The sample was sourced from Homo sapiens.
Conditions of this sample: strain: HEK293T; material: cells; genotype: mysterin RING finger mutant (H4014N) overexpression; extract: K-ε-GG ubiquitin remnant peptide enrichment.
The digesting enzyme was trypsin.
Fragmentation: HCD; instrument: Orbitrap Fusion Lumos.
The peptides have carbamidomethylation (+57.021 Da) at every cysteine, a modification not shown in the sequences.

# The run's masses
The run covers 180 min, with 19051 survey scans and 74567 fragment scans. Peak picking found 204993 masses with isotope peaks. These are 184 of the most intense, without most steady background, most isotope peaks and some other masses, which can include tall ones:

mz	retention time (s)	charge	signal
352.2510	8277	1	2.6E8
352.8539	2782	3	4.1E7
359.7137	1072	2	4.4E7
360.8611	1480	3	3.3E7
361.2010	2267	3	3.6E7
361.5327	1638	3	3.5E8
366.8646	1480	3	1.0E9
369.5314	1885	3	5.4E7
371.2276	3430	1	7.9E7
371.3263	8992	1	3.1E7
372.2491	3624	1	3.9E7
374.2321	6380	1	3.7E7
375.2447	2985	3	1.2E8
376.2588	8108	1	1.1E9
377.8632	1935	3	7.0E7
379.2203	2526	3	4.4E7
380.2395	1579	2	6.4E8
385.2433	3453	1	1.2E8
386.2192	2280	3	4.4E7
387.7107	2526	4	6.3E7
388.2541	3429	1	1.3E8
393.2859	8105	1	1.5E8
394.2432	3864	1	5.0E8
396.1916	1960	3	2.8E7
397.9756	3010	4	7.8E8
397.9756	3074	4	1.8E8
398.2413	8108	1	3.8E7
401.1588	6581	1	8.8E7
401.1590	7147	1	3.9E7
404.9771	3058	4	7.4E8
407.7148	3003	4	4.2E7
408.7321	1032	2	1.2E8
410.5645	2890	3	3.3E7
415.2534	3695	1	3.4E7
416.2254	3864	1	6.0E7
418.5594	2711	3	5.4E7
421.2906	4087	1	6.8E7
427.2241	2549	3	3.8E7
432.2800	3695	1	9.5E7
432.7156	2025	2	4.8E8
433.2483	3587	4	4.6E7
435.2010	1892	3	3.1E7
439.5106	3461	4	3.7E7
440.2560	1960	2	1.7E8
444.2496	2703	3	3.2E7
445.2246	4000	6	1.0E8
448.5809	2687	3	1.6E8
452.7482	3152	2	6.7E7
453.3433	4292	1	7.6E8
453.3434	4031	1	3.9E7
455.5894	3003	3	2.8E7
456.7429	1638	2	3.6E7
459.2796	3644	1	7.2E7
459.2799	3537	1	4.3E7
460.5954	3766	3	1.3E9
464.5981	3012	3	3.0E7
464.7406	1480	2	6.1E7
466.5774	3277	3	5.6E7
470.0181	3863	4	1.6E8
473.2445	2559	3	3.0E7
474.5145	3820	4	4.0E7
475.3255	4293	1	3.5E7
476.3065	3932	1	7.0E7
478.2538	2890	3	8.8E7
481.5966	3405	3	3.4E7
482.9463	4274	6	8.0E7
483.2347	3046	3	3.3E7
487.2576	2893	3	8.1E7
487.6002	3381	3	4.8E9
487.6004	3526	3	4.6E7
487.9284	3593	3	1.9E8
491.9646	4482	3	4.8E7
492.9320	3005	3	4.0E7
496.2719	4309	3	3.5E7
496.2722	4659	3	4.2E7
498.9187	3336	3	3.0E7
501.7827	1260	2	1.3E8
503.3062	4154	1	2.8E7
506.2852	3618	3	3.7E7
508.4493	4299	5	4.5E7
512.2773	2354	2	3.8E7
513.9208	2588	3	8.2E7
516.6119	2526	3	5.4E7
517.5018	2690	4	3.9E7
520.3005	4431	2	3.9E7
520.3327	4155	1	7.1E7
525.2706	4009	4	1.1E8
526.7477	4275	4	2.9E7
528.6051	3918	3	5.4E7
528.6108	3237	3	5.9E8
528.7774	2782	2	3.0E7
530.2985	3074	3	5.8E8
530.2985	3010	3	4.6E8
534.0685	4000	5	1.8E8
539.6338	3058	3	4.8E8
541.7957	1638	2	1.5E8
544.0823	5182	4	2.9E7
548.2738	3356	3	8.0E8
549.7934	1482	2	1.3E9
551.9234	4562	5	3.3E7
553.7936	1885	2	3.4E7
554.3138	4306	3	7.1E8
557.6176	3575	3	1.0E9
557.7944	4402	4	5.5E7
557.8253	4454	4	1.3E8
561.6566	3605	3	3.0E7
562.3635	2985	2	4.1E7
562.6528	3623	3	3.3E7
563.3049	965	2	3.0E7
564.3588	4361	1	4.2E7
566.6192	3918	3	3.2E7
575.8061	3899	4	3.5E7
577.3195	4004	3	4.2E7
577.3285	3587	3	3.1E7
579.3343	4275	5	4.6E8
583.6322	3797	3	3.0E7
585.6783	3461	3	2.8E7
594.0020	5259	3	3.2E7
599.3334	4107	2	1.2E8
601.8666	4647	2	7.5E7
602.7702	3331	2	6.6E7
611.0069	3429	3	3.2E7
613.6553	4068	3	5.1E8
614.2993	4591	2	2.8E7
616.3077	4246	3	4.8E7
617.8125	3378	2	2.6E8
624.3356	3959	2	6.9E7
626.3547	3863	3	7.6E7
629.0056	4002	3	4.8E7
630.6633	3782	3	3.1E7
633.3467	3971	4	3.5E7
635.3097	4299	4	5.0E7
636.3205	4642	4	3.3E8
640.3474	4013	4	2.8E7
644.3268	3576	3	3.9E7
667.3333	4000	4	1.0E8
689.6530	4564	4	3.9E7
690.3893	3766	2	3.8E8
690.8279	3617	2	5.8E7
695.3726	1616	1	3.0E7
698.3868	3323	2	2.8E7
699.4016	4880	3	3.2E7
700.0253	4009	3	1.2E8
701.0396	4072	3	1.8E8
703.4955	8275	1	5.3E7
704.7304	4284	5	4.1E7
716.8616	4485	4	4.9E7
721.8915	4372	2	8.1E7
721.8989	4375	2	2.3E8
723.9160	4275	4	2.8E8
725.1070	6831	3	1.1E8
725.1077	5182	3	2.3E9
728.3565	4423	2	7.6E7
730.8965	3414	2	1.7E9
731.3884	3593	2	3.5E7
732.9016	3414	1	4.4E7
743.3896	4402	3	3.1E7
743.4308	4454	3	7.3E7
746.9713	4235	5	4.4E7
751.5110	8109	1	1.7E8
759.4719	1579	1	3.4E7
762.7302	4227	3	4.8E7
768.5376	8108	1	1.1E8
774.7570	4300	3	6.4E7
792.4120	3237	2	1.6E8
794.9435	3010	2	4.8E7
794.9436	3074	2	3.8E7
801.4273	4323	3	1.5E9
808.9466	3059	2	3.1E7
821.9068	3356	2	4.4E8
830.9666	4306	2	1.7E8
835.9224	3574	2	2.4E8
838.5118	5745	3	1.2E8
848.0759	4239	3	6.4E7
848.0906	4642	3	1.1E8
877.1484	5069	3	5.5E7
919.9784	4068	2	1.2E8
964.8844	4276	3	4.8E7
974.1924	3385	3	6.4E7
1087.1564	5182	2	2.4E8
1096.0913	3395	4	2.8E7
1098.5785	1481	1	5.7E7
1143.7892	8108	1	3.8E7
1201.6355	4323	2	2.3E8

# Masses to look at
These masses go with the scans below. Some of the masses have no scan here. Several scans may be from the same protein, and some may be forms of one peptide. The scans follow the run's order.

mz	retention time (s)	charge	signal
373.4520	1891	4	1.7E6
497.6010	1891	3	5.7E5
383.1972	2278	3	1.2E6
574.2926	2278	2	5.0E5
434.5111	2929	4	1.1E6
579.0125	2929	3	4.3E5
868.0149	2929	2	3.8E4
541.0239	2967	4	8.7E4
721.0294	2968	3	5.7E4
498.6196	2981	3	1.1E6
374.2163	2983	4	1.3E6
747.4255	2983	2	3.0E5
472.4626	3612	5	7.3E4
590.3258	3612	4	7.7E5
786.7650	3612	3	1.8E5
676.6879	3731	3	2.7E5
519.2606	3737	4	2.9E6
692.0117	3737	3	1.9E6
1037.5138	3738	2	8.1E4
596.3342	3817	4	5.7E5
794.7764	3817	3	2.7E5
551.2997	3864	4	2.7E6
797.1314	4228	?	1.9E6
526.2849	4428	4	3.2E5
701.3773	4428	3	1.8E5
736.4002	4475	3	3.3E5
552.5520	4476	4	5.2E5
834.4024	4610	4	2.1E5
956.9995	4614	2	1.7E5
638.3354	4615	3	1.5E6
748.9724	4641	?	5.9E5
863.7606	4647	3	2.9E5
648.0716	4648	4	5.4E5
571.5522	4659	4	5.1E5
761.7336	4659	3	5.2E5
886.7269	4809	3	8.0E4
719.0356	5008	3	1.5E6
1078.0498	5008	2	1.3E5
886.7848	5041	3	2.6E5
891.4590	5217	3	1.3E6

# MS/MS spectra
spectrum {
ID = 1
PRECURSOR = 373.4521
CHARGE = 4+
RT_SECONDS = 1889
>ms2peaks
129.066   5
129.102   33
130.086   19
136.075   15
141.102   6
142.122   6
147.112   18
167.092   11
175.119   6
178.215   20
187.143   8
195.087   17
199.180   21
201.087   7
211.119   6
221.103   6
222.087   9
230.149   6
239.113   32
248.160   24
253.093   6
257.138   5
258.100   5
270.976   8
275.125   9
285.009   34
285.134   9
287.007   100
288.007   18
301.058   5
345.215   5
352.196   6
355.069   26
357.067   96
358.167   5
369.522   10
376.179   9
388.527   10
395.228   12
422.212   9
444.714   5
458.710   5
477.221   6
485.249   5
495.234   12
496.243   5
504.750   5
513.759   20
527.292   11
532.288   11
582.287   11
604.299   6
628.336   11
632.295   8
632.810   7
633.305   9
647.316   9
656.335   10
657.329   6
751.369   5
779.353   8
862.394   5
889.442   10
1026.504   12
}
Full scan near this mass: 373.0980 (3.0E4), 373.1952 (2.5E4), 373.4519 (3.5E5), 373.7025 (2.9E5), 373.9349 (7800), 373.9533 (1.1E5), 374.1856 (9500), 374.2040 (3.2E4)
Peak identities:
| m/z | ion |
|---|---|
| 147.112 | y1 |
| 248.160 | y2 |
| 395.228 | y3 |
| 532.288 | y4 |
| 647.316 | y5 |
| 889.442 | y6 |
| 1026.504 | y7 |
| 513.759 | y7^2+ |
| 582.287 | y8^2+ |
| 388.527 | y8^3+ |
| 632.810 | y9^2+ |
| 422.212 | y9^3+ |
| 129.102 | y1-H2O |
| 130.086 | y1-NH3 |
| 230.149 | y2-H2O |
| 504.750 | y7-H2O^2+ |
| 199.180 | a2 |
| 352.196 | int(LTH) |
| 495.234 | int(HK[+114.0429]D) |
Candidates, best first:
* LLTHHK[+114.0429]DHFTK, confident

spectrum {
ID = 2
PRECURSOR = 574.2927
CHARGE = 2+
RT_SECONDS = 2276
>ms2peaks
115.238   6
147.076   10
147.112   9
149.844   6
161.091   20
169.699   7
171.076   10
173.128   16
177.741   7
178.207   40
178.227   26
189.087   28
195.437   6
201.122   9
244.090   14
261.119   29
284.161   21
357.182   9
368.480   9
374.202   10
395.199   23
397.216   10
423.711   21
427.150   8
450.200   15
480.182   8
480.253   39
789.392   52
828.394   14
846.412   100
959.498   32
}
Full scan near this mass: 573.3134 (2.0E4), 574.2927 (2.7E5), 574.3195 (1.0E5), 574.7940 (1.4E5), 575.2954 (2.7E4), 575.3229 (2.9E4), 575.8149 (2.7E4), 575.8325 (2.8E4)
Peak identities:
| m/z | ion |
|---|---|
| 147.112 | y1 |
| 450.200 | y4 |
| 789.392 | y6 |
| 395.199 | y6^2+ |
| 846.412 | y7 |
| 423.711 | y7^2+ |
| 959.498 | y8 |
| 480.253 | y8^2+ |
| 189.087 | b2 |
| 828.394 | y7-H2O |
| 171.076 | b2-H2O |
| 284.161 | b3-H2O |
| 161.091 | a2 |
| 397.216 | int(GPK[+114.0429]) |
Candidates, best first:
* STLGPK[+114.0429]GMDK, confident

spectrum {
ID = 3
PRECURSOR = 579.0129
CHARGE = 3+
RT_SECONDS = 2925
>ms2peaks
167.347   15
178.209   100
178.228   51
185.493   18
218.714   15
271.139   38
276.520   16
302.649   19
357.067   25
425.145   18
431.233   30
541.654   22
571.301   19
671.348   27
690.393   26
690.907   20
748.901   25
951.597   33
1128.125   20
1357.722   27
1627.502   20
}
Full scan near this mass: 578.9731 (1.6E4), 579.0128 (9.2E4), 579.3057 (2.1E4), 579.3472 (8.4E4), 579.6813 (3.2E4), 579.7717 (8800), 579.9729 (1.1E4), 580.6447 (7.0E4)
Peak identities:
| m/z | ion |
|---|---|
| 951.597 | y8 |
| 690.393 | y13^2+ |
| 671.348 | b6 |
Candidates, best first:
* LK[+114.0429]GSGNLEAIHIIKK, possible

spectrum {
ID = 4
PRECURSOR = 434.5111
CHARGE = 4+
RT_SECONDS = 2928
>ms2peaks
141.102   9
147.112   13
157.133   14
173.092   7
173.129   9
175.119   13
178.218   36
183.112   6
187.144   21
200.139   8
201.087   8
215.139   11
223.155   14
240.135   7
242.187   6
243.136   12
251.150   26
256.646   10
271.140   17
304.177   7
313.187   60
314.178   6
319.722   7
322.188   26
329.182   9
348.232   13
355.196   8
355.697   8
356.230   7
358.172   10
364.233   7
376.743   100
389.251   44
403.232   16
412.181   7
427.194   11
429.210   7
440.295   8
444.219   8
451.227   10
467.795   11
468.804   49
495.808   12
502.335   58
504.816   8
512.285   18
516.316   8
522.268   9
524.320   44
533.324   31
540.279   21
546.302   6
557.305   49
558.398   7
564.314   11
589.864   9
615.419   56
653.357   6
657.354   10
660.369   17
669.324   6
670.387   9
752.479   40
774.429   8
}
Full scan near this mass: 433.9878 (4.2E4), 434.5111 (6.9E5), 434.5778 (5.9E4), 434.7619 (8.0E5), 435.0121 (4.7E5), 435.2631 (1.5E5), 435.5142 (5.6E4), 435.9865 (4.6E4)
Peak identities:
| m/z | ion |
|---|---|
| 147.112 | y1 |
| 389.251 | y2 |
| 502.335 | y3 |
| 615.419 | y4 |
| 752.479 | y5 |
| 376.743 | y5^2+ |
| 468.804 | y7^2+ |
| 533.324 | y8^2+ |
| 589.864 | y9^2+ |
| 242.187 | b2 |
| 557.305 | b6 |
| 670.387 | b7 |
| 524.320 | y8-H2O^2+ |
| 141.102 | b3-H2O^2+ |
| 540.279 | b6-NH3 |
| 653.357 | b7-NH3 |
| 173.092 | int(EA-CO) |
| 201.087 | int(EA) |
| 215.139 | int(LE-CO) |
| 223.155 | int(IH-CO) |
| 243.136 | int(LE) |
| 251.150 | int(IH) |
| 322.188 | int(AIH) |
| 356.230 | int(IK[+114.0429]) |
| 364.233 | int(IHI) |
| 451.227 | int(EAIH) |
Candidates, best first:
* LKGSGNLEAIHIIK[+114.0429]K, probable

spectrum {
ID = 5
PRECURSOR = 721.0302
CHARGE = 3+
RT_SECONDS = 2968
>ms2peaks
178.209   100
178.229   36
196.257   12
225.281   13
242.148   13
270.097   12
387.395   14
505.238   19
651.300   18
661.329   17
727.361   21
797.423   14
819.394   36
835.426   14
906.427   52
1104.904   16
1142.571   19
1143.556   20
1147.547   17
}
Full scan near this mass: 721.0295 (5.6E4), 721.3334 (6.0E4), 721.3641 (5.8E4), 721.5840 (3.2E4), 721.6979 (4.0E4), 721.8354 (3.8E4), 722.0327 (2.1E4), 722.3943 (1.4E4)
Peak identities:
| m/z | ion |
|---|---|
| 661.329 | y4 |
| 819.394 | y6 |
| 906.427 | y7 |
| 242.148 | b2 |
| 1142.571 | b10 |
Candidates, best first:
* LQQLKDETGELSSADEK[+114.0429]R, probable

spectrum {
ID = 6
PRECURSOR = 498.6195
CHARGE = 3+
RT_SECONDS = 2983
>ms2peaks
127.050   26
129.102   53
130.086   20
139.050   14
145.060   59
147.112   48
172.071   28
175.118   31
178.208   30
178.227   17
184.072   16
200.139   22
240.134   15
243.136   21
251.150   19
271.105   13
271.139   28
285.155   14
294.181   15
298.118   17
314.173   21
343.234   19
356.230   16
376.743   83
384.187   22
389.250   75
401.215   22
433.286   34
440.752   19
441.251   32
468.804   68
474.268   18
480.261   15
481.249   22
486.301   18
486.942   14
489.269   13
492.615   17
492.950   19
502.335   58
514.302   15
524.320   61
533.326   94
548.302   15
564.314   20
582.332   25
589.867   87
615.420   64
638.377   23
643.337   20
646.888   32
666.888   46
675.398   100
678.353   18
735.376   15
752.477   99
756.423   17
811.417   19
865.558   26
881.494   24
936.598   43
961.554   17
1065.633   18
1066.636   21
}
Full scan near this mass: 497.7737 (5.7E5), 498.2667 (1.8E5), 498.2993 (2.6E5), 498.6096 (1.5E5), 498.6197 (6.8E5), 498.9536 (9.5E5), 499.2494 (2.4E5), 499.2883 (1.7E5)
Compared with scan 4, the neutral mass is about 241.18 Da lighter. Shared peaks include scan 4's y2, y3, y4, y5, y5^2+, y7^2+, y8^2+ and y9^2+.
Peak identities:
| m/z | ion |
|---|---|
| 147.112 | y1 |
| 389.250 | y2 |
| 502.335 | y3 |
| 615.420 | y4 |
| 752.477 | y5 |
| 376.743 | y5^2+ |
| 865.558 | y6 |
| 433.286 | y6^2+ |
| 936.598 | y7 |
| 468.804 | y7^2+ |
| 1065.633 | y8 |
| 533.326 | y8^2+ |
| 589.867 | y9^2+ |
| 646.888 | y10^2+ |
| 675.398 | y11^2+ |
| 145.060 | b2 |
| 129.102 | y1-H2O |
| 130.086 | y1-NH3 |
| 524.320 | y8-H2O^2+ |
| 638.377 | y10-NH3^2+ |
| 666.888 | y11-NH3^2+ |
| 127.050 | b2-H2O |
| 184.072 | b3-H2O |
| 298.118 | b4-H2O |
| 492.615 | p-H2O^3+ |
| 492.950 | p-NH3^3+ |
| 172.071 | int(GN) |
| 243.136 | int(LE) |
| 251.150 | int(IH) |
| 285.155 | int(GNL) |
| 314.173 | int(LEA) |
| 356.230 | int(IK[+114.0429]) |
| 1066.636 | y8 isotope |
Candidates, best first:
* GSGNLEAIHIIK[+114.0429]K, confident

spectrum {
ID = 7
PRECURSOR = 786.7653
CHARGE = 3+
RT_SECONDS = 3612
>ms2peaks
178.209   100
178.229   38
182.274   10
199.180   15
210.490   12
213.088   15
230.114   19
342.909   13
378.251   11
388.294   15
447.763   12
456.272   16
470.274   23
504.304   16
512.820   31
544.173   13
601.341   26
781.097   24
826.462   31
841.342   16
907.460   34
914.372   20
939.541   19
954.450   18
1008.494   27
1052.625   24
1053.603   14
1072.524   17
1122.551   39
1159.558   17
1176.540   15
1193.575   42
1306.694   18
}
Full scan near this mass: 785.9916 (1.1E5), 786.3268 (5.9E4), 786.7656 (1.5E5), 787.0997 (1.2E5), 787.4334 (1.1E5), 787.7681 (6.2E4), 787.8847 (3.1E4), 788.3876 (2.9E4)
Peak identities:
| m/z | ion |
|---|---|
| 388.294 | y3 |
| 907.460 | y8 |
| 1122.551 | y10 |
| 826.462 | b6 |
| 939.541 | b7 |
| 470.274 | b7^2+ |
| 1052.625 | b8 |
| 781.097 | p-NH3^3+ |
Candidates, best first:
* RIENAK[+114.0429]ILIANTGMDTDKIK, probable

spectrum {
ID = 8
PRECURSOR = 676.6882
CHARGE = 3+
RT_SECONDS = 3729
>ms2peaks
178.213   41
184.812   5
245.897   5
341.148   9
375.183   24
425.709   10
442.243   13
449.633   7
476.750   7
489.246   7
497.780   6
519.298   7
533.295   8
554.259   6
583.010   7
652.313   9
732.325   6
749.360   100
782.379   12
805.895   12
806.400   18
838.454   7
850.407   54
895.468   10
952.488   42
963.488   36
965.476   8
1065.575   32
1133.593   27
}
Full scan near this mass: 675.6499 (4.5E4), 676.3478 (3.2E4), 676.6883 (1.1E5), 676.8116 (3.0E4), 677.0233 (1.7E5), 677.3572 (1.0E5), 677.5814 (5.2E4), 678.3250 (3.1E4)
Peak identities:
| m/z | ion |
|---|---|
| 489.246 | y4 |
| 652.313 | y5 |
| 749.360 | y6 |
| 375.183 | y6^2+ |
| 850.407 | y7 |
| 425.709 | y7^2+ |
| 963.488 | y8 |
| 1133.593 | y10 |
| 442.243 | b4 |
| 782.379 | b7 |
| 895.468 | b8 |
| 952.488 | b9 |
| 476.750 | b9^2+ |
| 1065.575 | b10 |
| 533.295 | b10^2+ |
| 732.325 | y6-NH3 |
| 341.148 | int(PDQ) |
Candidates, best first:
* AGAK[+114.0429]PDQIGIITPYEGQR, confident

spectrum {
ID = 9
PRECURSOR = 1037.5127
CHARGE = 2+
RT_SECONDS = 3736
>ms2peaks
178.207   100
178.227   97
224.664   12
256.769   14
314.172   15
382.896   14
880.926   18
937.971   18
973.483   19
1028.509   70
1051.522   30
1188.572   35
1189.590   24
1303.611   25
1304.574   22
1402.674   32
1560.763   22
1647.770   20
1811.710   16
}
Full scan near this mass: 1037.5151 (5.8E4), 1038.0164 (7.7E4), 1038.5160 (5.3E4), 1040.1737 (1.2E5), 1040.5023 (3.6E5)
Peak identities:
| m/z | ion |
|---|---|
| 1051.522 | y8 |
| 1188.572 | y9 |
| 1303.611 | y10 |
| 1402.674 | y11 |
| 1560.763 | y13 |
| 1647.770 | y14 |
| 880.926 | y15^2+ |
| 314.172 | b3 |
| 1028.509 | p-H2O^2+ |
Candidates, best first:
* EALLSSAVDHGSDEVK[+114.0429]FR, probable

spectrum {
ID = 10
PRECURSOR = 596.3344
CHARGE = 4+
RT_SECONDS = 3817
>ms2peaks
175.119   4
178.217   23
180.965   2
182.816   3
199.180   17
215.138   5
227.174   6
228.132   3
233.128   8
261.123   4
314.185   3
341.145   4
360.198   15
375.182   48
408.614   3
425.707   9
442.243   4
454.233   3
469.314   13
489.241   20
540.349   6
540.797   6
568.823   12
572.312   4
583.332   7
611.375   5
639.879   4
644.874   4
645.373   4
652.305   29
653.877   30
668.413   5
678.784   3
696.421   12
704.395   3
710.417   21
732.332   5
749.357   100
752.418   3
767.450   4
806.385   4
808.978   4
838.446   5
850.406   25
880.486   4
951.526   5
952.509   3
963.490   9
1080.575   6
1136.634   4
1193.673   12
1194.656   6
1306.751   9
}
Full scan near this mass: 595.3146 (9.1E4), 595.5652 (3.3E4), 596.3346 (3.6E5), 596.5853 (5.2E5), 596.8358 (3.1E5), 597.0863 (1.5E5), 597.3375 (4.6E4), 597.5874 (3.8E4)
Against scan 8, the neutral mass is about 354.27 Da heavier. Recurring here: that scan's y4, y5, y6, y6^2+, y7, y7^2+ and y8. Moved by the same mass, divided by the ion's charge: scan 8's b7 to 1136.634 (b10 here), b9 to 1306.751 (b12 here), b9^2+ to 653.877 (b12^2+ here), b10^2+ to 710.417 (b13^2+ here).
Peak identities:
| m/z | ion |
|---|---|
| 175.119 | y1 |
| 360.198 | y3 |
| 489.241 | y4 |
| 652.305 | y5 |
| 749.357 | y6 |
| 375.182 | y6^2+ |
| 850.406 | y7 |
| 425.707 | y7^2+ |
| 963.490 | y8 |
| 572.312 | y15^3+ |
| 227.174 | b2 |
| 469.314 | b3 |
| 540.349 | b4 |
| 668.413 | b6 |
| 1136.634 | b10 |
| 568.823 | b10^2+ |
| 1306.751 | b12 |
| 653.877 | b12^2+ |
| 710.417 | b13^2+ |
| 732.332 | y6-NH3 |
| 644.874 | b12-H2O^2+ |
| 645.373 | b12-NH3^2+ |
| 808.978 | b15-NH3^2+ |
| 199.180 | a2 |
| 215.138 | int(IT) |
| 233.128 | int(PY-CO) |
| 261.123 | int(PY) |
| 314.185 | int(K[+114.0429]A) |
| 341.145 | int(PDQ) |
| 442.243 | int(K[+114.0429]AGA) |
Candidates, best first:
* LLK[+114.0429]AGAKPDQIGIITPYEGQR, confident

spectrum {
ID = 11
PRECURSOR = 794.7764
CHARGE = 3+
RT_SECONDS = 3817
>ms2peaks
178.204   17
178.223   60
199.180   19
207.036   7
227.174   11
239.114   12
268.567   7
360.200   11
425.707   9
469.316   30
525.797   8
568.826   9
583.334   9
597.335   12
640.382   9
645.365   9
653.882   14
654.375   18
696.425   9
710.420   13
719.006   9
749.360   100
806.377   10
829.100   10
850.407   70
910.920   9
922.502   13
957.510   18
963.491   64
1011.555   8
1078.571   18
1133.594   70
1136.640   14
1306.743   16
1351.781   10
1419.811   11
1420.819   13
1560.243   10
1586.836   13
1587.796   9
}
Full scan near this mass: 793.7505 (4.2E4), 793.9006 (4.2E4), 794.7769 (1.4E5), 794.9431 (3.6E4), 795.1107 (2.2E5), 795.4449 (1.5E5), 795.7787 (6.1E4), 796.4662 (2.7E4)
The same neutral mass as scan 10, at another charge and at about the same time. Recurring here: scan 10's b12, b12^2+, b13^2+, y3, y6, y7, y7^2+ and y8.
Peak identities:
| m/z | ion |
|---|---|
| 360.200 | y3 |
| 749.360 | y6 |
| 850.407 | y7 |
| 425.707 | y7^2+ |
| 963.491 | y8 |
| 1133.594 | y10 |
| 1586.836 | y14 |
| 957.510 | y18^2+ |
| 1078.571 | y19^2+ |
| 227.174 | b2 |
| 469.316 | b3 |
| 1136.640 | b10 |
| 568.826 | b10^2+ |
| 1306.743 | b12 |
| 653.882 | b12^2+ |
| 1419.811 | b13 |
| 710.420 | b13^2+ |
| 645.365 | b12-NH3^2+ |
| 199.180 | a2 |
| 1420.819 | b13 isotope |
Candidates, best first:
* LLK[+114.0429]AGAKPDQIGIITPYEGQR, confident

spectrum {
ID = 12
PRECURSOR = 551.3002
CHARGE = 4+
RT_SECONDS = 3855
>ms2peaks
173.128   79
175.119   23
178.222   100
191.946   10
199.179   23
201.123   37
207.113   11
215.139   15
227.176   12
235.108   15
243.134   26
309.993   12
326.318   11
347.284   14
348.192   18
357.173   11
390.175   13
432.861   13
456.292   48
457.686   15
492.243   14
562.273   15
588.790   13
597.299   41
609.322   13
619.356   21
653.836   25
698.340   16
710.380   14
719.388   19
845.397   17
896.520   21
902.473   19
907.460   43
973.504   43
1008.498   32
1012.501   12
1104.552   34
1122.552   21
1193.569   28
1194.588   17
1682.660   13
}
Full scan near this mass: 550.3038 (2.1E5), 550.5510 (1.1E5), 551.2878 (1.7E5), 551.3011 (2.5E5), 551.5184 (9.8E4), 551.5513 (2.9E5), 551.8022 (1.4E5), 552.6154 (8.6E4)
Relative to scan 7, the neutral mass is about 156.10 Da lighter. The peaks in common include scan 7's y8 and y10. Shifted by that mass: scan 7's b8 to 896.520 (b7 here).
Peak identities:
| m/z | ion |
|---|---|
| 719.388 | y6 |
| 907.460 | y8 |
| 1008.498 | y9 |
| 1122.552 | y10 |
| 1193.569 | y11 |
| 597.299 | y11^2+ |
| 653.836 | y12^2+ |
| 710.380 | y13^2+ |
| 243.134 | b2 |
| 357.173 | b3 |
| 896.520 | b7 |
| 1104.552 | y10-H2O |
| 588.790 | y11-NH3^2+ |
| 215.139 | a2 |
Candidates, best first:
* IENAK[+114.0429]ILIANTGMDTDKIK, confident

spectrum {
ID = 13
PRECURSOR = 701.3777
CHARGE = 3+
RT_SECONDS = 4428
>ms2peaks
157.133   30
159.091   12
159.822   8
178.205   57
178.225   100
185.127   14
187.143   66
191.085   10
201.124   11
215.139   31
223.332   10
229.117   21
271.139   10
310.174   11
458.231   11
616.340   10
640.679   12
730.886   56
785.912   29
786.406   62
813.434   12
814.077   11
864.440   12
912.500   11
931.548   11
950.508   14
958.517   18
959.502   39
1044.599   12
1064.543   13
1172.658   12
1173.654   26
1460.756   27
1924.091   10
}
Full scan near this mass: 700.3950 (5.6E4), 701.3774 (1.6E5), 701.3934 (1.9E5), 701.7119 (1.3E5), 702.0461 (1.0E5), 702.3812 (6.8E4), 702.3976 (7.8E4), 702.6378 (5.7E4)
Peak identities:
| m/z | ion |
|---|---|
| 310.174 | y2 |
| 813.434 | y6 |
| 950.508 | y7 |
| 1064.543 | y8 |
| 1460.756 | y11 |
| 730.886 | y11^2+ |
| 959.502 | y14^2+ |
| 185.127 | b2 |
| 786.406 | y12-NH3^2+ |
| 157.133 | a2 |
| 458.231 | int(SK[+114.0429]Q) |
| 159.091 | immonium W |
Candidates, best first:
* ALSK[+114.0429]QPLWNHLLNYYK, probable

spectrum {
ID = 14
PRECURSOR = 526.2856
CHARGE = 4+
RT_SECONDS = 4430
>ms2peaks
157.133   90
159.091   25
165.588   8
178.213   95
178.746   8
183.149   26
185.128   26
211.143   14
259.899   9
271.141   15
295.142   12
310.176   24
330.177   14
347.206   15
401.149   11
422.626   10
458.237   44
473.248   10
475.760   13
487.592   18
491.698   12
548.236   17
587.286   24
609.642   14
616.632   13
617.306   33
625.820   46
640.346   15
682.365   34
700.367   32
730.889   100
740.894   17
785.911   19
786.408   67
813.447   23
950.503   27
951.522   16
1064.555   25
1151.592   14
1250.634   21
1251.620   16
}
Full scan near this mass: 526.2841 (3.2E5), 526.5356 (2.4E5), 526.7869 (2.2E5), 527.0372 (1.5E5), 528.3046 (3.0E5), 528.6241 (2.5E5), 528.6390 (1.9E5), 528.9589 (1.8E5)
Same neutral mass as scan 13, at another charge and at about the same time. Recurring here: that scan's b2, y2, y6, y7, y8 and y11^2+.
Peak identities:
| m/z | ion |
|---|---|
| 310.176 | y2 |
| 473.248 | y3 |
| 587.286 | y4 |
| 700.367 | y5 |
| 813.447 | y6 |
| 950.503 | y7 |
| 475.760 | y7^2+ |
| 1064.555 | y8 |
| 1250.634 | y9 |
| 625.820 | y9^2+ |
| 682.365 | y10^2+ |
| 730.889 | y11^2+ |
| 487.592 | y11^3+ |
| 185.128 | b2 |
| 617.306 | y9-NH3^2+ |
| 786.408 | y12-NH3^2+ |
| 157.133 | a2 |
| 183.149 | int(PL-CO) |
| 211.143 | int(PL) |
| 330.177 | int(SK[+114.0429]) |
| 458.237 | int(SK[+114.0429]Q) |
| 159.091 | immonium W |
Candidates, best first:
* ALSK[+114.0429]QPLWNHLLNYYK, confident

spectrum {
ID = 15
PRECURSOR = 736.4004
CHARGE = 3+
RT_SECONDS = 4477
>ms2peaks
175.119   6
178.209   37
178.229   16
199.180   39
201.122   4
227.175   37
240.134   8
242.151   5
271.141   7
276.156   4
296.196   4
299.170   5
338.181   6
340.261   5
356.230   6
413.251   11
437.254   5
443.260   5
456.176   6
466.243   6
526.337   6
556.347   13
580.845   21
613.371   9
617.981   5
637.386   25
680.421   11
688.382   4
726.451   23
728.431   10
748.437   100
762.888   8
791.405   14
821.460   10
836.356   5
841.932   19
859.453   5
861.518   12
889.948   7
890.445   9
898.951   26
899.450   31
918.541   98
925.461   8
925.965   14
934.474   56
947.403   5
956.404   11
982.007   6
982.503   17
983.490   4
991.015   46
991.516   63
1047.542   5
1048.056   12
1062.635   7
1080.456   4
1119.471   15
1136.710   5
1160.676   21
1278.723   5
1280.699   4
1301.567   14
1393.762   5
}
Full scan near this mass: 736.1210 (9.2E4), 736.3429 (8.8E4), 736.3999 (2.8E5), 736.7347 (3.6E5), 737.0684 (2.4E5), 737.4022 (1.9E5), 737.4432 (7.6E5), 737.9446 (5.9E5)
Peak identities:
| m/z | ion |
|---|---|
| 175.119 | y1 |
| 466.243 | y4 |
| 821.460 | y6 |
| 1062.635 | y8 |
| 1278.723 | y10 |
| 1393.762 | y11 |
| 762.888 | y12^2+ |
| 791.405 | y13^2+ |
| 841.932 | y14^2+ |
| 898.951 | y15^2+ |
| 934.474 | y16^2+ |
| 991.015 | y17^2+ |
| 1047.542 | y18^2+ |
| 227.175 | b2 |
| 340.261 | b3 |
| 688.382 | y11-H2O^2+ |
| 889.948 | y15-H2O^2+ |
| 890.445 | y15-NH3^2+ |
| 925.461 | y16-H2O^2+ |
| 925.965 | y16-NH3^2+ |
| 982.007 | y17-H2O^2+ |
| 982.503 | y17-NH3^2+ |
| 199.180 | a2 |
| 299.170 | int(IAN) |
| 899.450 | y15^2+ isotope |
| 991.516 | y17^2+ isotope |
Candidates, best first:
* ILIANTGMDTDKIK[+114.0429]IFGSR, probable
* ILIANTGMDTDK[+114.0429]IKIFGSR, unlikely

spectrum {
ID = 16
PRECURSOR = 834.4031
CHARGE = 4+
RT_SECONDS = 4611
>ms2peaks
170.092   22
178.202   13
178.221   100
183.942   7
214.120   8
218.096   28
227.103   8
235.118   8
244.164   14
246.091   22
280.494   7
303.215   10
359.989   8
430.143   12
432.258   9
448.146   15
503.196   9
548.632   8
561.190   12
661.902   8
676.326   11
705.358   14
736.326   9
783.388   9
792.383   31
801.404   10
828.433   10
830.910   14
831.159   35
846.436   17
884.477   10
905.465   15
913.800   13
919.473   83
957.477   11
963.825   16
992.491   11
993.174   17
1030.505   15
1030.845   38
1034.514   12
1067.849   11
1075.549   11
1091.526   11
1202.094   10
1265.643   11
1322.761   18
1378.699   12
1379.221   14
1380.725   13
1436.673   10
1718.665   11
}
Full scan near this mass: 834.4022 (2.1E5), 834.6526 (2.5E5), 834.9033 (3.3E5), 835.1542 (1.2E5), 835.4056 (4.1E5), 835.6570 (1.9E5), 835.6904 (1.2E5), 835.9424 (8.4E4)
Peak identities:
| m/z | ion |
|---|---|
| 303.215 | y2 |
| 432.258 | y3 |
| 705.358 | y6 |
| 792.383 | y7 |
| 905.465 | y8 |
| 1034.514 | y9 |
| 1091.526 | y10 |
| 1436.673 | y13 |
| 1265.643 | y21^2+ |
| 1378.699 | y23^2+ |
| 919.473 | y23^3+ |
| 1030.505 | y26^3+ |
| 246.091 | b2 |
| 448.146 | b4 |
| 430.143 | b4-H2O |
| 561.190 | b5-H2O |
| 218.096 | a2 |
| 1030.845 | y26^3+ isotope |
Candidates, best first:
* NMDSMPELQKLQQLK[+114.0429]DETGELSSADEKR, possible
* NMDSMPELQK[+114.0429]LQQLKDETGELSSADEKR, possible

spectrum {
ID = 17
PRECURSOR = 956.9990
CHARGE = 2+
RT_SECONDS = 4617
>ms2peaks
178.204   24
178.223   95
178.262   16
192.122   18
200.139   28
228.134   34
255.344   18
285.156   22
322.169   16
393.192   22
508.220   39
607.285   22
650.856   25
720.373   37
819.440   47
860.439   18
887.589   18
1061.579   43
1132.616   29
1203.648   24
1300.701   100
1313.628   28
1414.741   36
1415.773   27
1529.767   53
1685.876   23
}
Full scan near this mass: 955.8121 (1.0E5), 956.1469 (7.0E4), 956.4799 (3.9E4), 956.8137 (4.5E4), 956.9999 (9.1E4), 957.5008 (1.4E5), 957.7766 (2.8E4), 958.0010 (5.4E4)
Peak identities:
| m/z | ion |
|---|---|
| 393.192 | y3 |
| 508.220 | y4 |
| 607.285 | y5 |
| 720.373 | y6 |
| 819.440 | y7 |
| 1061.579 | y8 |
| 1132.616 | y9 |
| 1203.648 | y10 |
| 1300.701 | y11 |
| 650.856 | y11^2+ |
| 1414.741 | y12 |
| 1529.767 | y13 |
| 1685.876 | y15 |
| 228.134 | b2 |
| 285.156 | b3 |
| 200.139 | a2 |
Candidates, best first:
* NIGVDNPAAK[+114.0429]VLVDMSR, confident

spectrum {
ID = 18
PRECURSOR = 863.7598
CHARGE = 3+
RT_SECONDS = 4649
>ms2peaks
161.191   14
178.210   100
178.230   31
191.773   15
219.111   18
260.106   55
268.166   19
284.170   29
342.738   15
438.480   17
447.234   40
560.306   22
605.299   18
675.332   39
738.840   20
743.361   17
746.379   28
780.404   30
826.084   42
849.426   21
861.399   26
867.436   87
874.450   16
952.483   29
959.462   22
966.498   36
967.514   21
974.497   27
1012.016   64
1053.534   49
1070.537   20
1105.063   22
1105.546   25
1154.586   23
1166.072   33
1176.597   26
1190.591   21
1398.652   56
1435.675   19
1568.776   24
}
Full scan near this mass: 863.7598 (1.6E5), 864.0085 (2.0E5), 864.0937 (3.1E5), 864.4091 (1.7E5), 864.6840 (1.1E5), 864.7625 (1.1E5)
Peak identities:
| m/z | ion |
|---|---|
| 284.170 | y2 |
| 447.234 | y3 |
| 780.404 | y6 |
| 867.436 | y7 |
| 966.498 | y8 |
| 1053.534 | y9 |
| 1154.586 | y10 |
| 1398.652 | y12 |
| 1568.776 | y14 |
| 260.106 | b2 |
| 874.450 | b7 |
| 1435.675 | b12 |
| 849.426 | y7-H2O |
Candidates, best first:
* MQSALK[+114.0429]TFAVDETSVSGYIYHK, confident

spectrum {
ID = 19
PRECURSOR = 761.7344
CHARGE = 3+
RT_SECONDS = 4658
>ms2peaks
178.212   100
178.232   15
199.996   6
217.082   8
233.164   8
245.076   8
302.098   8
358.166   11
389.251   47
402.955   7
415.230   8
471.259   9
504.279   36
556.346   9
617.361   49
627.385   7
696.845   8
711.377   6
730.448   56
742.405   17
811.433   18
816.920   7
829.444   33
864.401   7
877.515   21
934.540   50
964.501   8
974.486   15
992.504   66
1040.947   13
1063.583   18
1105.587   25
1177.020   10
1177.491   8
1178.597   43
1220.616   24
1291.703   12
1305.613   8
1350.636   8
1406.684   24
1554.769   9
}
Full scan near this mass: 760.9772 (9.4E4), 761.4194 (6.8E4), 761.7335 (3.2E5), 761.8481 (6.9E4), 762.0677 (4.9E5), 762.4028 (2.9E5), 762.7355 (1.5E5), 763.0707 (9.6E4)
Peak identities:
| m/z | ion |
|---|---|
| 389.251 | y2 |
| 504.279 | y3 |
| 617.361 | y4 |
| 730.448 | y5 |
| 877.515 | y6 |
| 934.540 | y7 |
| 1063.583 | y8 |
| 1178.597 | y9 |
| 1291.703 | y10 |
| 964.501 | y16^2+ |
| 556.346 | b6 |
| 627.385 | b7 |
| 742.405 | b8 |
| 829.444 | b9 |
| 415.230 | b9^2+ |
| 992.504 | b10 |
| 1105.587 | b11 |
| 1220.616 | b12 |
| 1406.684 | b14 |
| 811.433 | b9-H2O |
| 974.486 | b10-H2O |
| 217.082 | int(DE-CO) |
| 245.076 | int(DE) |
| 302.098 | int(DEG) |
| 471.259 | int(LDK[+114.0429]) |
Candidates, best first:
* KLGGSLADSYLDEGFLLDK[+114.0429]K, confident

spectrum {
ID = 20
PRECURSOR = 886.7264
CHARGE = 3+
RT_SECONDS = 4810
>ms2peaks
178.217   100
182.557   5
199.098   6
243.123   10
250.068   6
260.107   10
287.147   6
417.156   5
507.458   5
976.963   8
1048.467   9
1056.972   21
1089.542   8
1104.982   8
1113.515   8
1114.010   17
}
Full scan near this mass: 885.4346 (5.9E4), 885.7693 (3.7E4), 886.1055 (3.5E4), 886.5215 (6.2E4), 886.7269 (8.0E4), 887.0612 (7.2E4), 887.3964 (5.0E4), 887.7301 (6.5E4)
Peak identities:
| m/z | ion |
|---|---|
| 1089.542 | y9 |
| 976.963 | y15^2+ |
| 1056.972 | y16^2+ |
| 1113.515 | y17^2+ |
| 1048.467 | y16-NH3^2+ |
| 1104.982 | y17-NH3^2+ |
| 1114.010 | y17^2+ isotope |
Candidates, best first:
* [+42.0106]-MMQICDTYNQK[+114.0429]HSLFNAMNR, possible

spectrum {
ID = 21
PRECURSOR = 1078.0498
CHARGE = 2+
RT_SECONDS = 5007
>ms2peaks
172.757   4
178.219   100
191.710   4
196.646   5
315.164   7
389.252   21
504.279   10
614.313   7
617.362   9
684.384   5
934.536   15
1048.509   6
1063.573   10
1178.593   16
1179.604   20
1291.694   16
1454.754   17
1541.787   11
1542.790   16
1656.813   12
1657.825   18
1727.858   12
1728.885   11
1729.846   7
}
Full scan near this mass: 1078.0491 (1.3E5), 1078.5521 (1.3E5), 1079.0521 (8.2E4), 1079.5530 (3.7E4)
Compared with scan 19, this peptide measures about 128.10 Da lighter. Shared peaks include that scan's y2, y3, y4, y7, y8, y9 and y10. Shifted by that mass: scan 19's b8 to 614.313 (b7 here).
Peak identities:
| m/z | ion |
|---|---|
| 389.252 | y2 |
| 504.279 | y3 |
| 617.362 | y4 |
| 934.536 | y7 |
| 1063.573 | y8 |
| 1178.593 | y9 |
| 1291.694 | y10 |
| 1454.754 | y11 |
| 1541.787 | y12 |
| 1656.813 | y13 |
| 1727.858 | y14 |
| 315.164 | b4 |
| 614.313 | b7 |
| 1179.604 | y9 isotope |
| 1542.790 | y12 isotope |
| 1657.825 | y13 isotope |
Candidates, best first:
* LGGSLADSYLDEGFLLDK[+114.0429]K, confident

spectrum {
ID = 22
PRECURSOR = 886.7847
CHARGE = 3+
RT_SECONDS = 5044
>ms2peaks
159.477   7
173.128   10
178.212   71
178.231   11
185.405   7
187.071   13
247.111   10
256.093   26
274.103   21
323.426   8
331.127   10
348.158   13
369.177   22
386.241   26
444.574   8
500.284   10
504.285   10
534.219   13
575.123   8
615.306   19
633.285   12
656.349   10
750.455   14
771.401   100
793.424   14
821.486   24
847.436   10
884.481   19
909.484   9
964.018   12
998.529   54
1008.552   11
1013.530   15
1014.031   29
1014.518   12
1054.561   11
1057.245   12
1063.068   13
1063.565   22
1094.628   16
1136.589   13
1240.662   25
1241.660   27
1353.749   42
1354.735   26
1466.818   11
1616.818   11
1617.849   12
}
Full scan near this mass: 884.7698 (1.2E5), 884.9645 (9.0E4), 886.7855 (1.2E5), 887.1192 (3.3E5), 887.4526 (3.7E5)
Peak identities:
| m/z | ion |
|---|---|
| 386.241 | y4 |
| 500.284 | y5 |
| 615.306 | y6 |
| 771.401 | y8 |
| 884.481 | y9 |
| 998.529 | y10 |
| 1240.662 | y11 |
| 1353.749 | y12 |
| 1466.818 | y13 |
| 1013.530 | y19^2+ |
| 1063.068 | y20^2+ |
| 1136.589 | y21^2+ |
| 187.071 | b2 |
| 274.103 | b3 |
| 534.219 | b5 |
| 633.285 | b6 |
| 1054.561 | y20-NH3^2+ |
| 256.093 | b3-H2O |
| 369.177 | b4-H2O |
| 247.111 | int(M[+15.9949]V) |
| 331.127 | int(TND) |
| 348.158 | int(SLM[+15.9949]) |
| 1014.031 | y19^2+ isotope |
| 1063.565 | y20^2+ isotope |
| 1241.660 | y11 isotope |
Candidates, best first:
* DASLM[+15.9949]VTNDGATILK[+114.0429]NIGVDNPAAK, confident

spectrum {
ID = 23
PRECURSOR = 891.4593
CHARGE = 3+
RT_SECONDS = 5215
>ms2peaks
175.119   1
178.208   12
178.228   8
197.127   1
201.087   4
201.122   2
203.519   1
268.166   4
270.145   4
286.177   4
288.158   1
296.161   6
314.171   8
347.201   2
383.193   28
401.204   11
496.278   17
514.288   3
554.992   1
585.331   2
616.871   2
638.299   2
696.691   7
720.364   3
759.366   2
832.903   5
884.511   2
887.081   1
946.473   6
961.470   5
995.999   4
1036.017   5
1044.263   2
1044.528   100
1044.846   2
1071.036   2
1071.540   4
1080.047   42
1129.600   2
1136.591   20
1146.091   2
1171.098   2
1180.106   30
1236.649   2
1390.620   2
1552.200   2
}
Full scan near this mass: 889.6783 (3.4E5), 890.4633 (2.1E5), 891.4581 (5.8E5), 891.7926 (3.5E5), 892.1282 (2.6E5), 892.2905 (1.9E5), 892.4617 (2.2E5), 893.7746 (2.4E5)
Peak identities:
| m/z | ion |
|---|---|
| 175.119 | y1 |
| 347.201 | y3 |
| 961.470 | y8 |
| 638.299 | y12^2+ |
| 759.366 | y13^2+ |
| 832.903 | y14^2+ |
| 946.473 | y16^2+ |
| 995.999 | y17^2+ |
| 1044.528 | y18^2+ |
| 1080.047 | y19^2+ |
| 1136.591 | y20^2+ |
| 1180.106 | y21^2+ |
| 1236.649 | y22^2+ |
| 201.087 | b2 |
| 314.171 | b3 |
| 401.204 | b4 |
| 514.288 | b5 |
| 585.331 | b6 |
| 1036.017 | y18-NH3^2+ |
| 1071.036 | y19-H2O^2+ |
| 1071.540 | y19-NH3^2+ |
| 1171.098 | y21-H2O^2+ |
| 296.161 | b3-H2O |
| 383.193 | b4-H2O |
| 496.278 | b5-H2O |
| 286.177 | a3 |
| 197.127 | int(PV) |
| 201.122 | int(SL) |
| 268.166 | int(APV) |
| 270.145 | int(SLS-H2O) |
| 288.158 | int(SLS) |
Candidates, best first:
* [+42.0106]-ASLSLAPVNIFK[+114.0429]AGADEERAETAR, confident

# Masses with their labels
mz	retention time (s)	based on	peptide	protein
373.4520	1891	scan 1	LLTHHK[+114.0429]DHFTK	CCT2
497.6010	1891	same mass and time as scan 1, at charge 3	LLTHHK[+114.0429]DHFTK	CCT2
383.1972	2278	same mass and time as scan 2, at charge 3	STLGPK[+114.0429]GMDK	CCT2
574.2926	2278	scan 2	STLGPK[+114.0429]GMDK	CCT2
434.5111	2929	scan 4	LKGSGNLEAIHIIK[+114.0429]K	CCT2
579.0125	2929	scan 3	LK[+114.0429]GSGNLEAIHIIKK (uncertain)	CCT2, if the peptide is right
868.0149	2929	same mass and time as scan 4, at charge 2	LKGSGNLEAIHIIK[+114.0429]K	CCT2
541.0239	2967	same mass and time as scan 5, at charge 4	LQQLKDETGELSSADEK[+114.0429]R	UPF1
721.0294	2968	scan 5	LQQLKDETGELSSADEK[+114.0429]R	UPF1
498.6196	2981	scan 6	GSGNLEAIHIIK[+114.0429]K	CCT2
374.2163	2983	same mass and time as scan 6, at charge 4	GSGNLEAIHIIK[+114.0429]K	CCT2
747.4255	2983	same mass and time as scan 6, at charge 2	GSGNLEAIHIIK[+114.0429]K	CCT2
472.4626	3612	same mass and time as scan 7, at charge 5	RIENAK[+114.0429]ILIANTGMDTDKIK	CCT2
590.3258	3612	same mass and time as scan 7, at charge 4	RIENAK[+114.0429]ILIANTGMDTDKIK	CCT2
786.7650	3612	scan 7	RIENAK[+114.0429]ILIANTGMDTDKIK	CCT2
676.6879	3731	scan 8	AGAK[+114.0429]PDQIGIITPYEGQR	UPF1
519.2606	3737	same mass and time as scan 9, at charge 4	EALLSSAVDHGSDEVK[+114.0429]FR	CCT2
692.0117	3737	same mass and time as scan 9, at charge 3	EALLSSAVDHGSDEVK[+114.0429]FR	CCT2
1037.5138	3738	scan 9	EALLSSAVDHGSDEVK[+114.0429]FR	CCT2
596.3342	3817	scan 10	LLK[+114.0429]AGAKPDQIGIITPYEGQR	UPF1
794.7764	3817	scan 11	LLK[+114.0429]AGAKPDQIGIITPYEGQR	UPF1
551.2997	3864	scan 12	IENAK[+114.0429]ILIANTGMDTDKIK	CCT2
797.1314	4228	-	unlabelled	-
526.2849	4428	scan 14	ALSK[+114.0429]QPLWNHLLNYYK	UPF1
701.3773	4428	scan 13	ALSK[+114.0429]QPLWNHLLNYYK	UPF1
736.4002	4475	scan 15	ILIANTGMDTDKIK[+114.0429]IFGSR (site uncertain)	CCT2
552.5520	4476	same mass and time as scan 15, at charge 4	ILIANTGMDTDKIK[+114.0429]IFGSR (site uncertain)	CCT2
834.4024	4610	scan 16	NMDSMPELQKLQQLK[+114.0429]DETGELSSADEKR (site uncertain)	UPF1
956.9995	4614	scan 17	NIGVDNPAAK[+114.0429]VLVDMSR	CCT2
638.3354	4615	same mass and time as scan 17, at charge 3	NIGVDNPAAK[+114.0429]VLVDMSR	CCT2
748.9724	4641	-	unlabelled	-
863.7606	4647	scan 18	MQSALK[+114.0429]TFAVDETSVSGYIYHK	UPF1
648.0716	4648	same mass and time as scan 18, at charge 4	MQSALK[+114.0429]TFAVDETSVSGYIYHK	UPF1
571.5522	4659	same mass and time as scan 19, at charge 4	KLGGSLADSYLDEGFLLDK[+114.0429]K	CCT2
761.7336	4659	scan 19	KLGGSLADSYLDEGFLLDK[+114.0429]K	CCT2
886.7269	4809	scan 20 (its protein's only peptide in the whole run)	[+42.0106]-MMQICDTYNQK[+114.0429]HSLFNAMNR (uncertain)	MID1IP1, if the peptide is right (rests on one peptide)
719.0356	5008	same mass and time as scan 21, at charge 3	LGGSLADSYLDEGFLLDK[+114.0429]K	CCT2
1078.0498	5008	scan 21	LGGSLADSYLDEGFLLDK[+114.0429]K	CCT2
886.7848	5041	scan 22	DASLM[+15.9949]VTNDGATILK[+114.0429]NIGVDNPAAK	CCT2
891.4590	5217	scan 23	[+42.0106]-ASLSLAPVNIFK[+114.0429]AGADEERAETAR	CCT2

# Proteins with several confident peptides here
- Scans 1, 2, 4, 6, 7, 9, 12, 15, 17, 19, 21, 22 and 23: 13 peptides of T-complex protein 1 subunit beta (CCT2, P78371). These scans cover residues 2-25, 41-50, 58-89, 139-156, 171-181, 190-223 and 231-255 of its 535 residues. Scan 3 may belong here too.
- Scans 5, 8, 10, 11, 13, 14, 16 and 18: 6 peptides of Regulator of nonsense transcripts 1 (UPF1, Q92900). These scans cover residues 434-455, 578-605, 791-811 and 889-904 of its 1129 residues.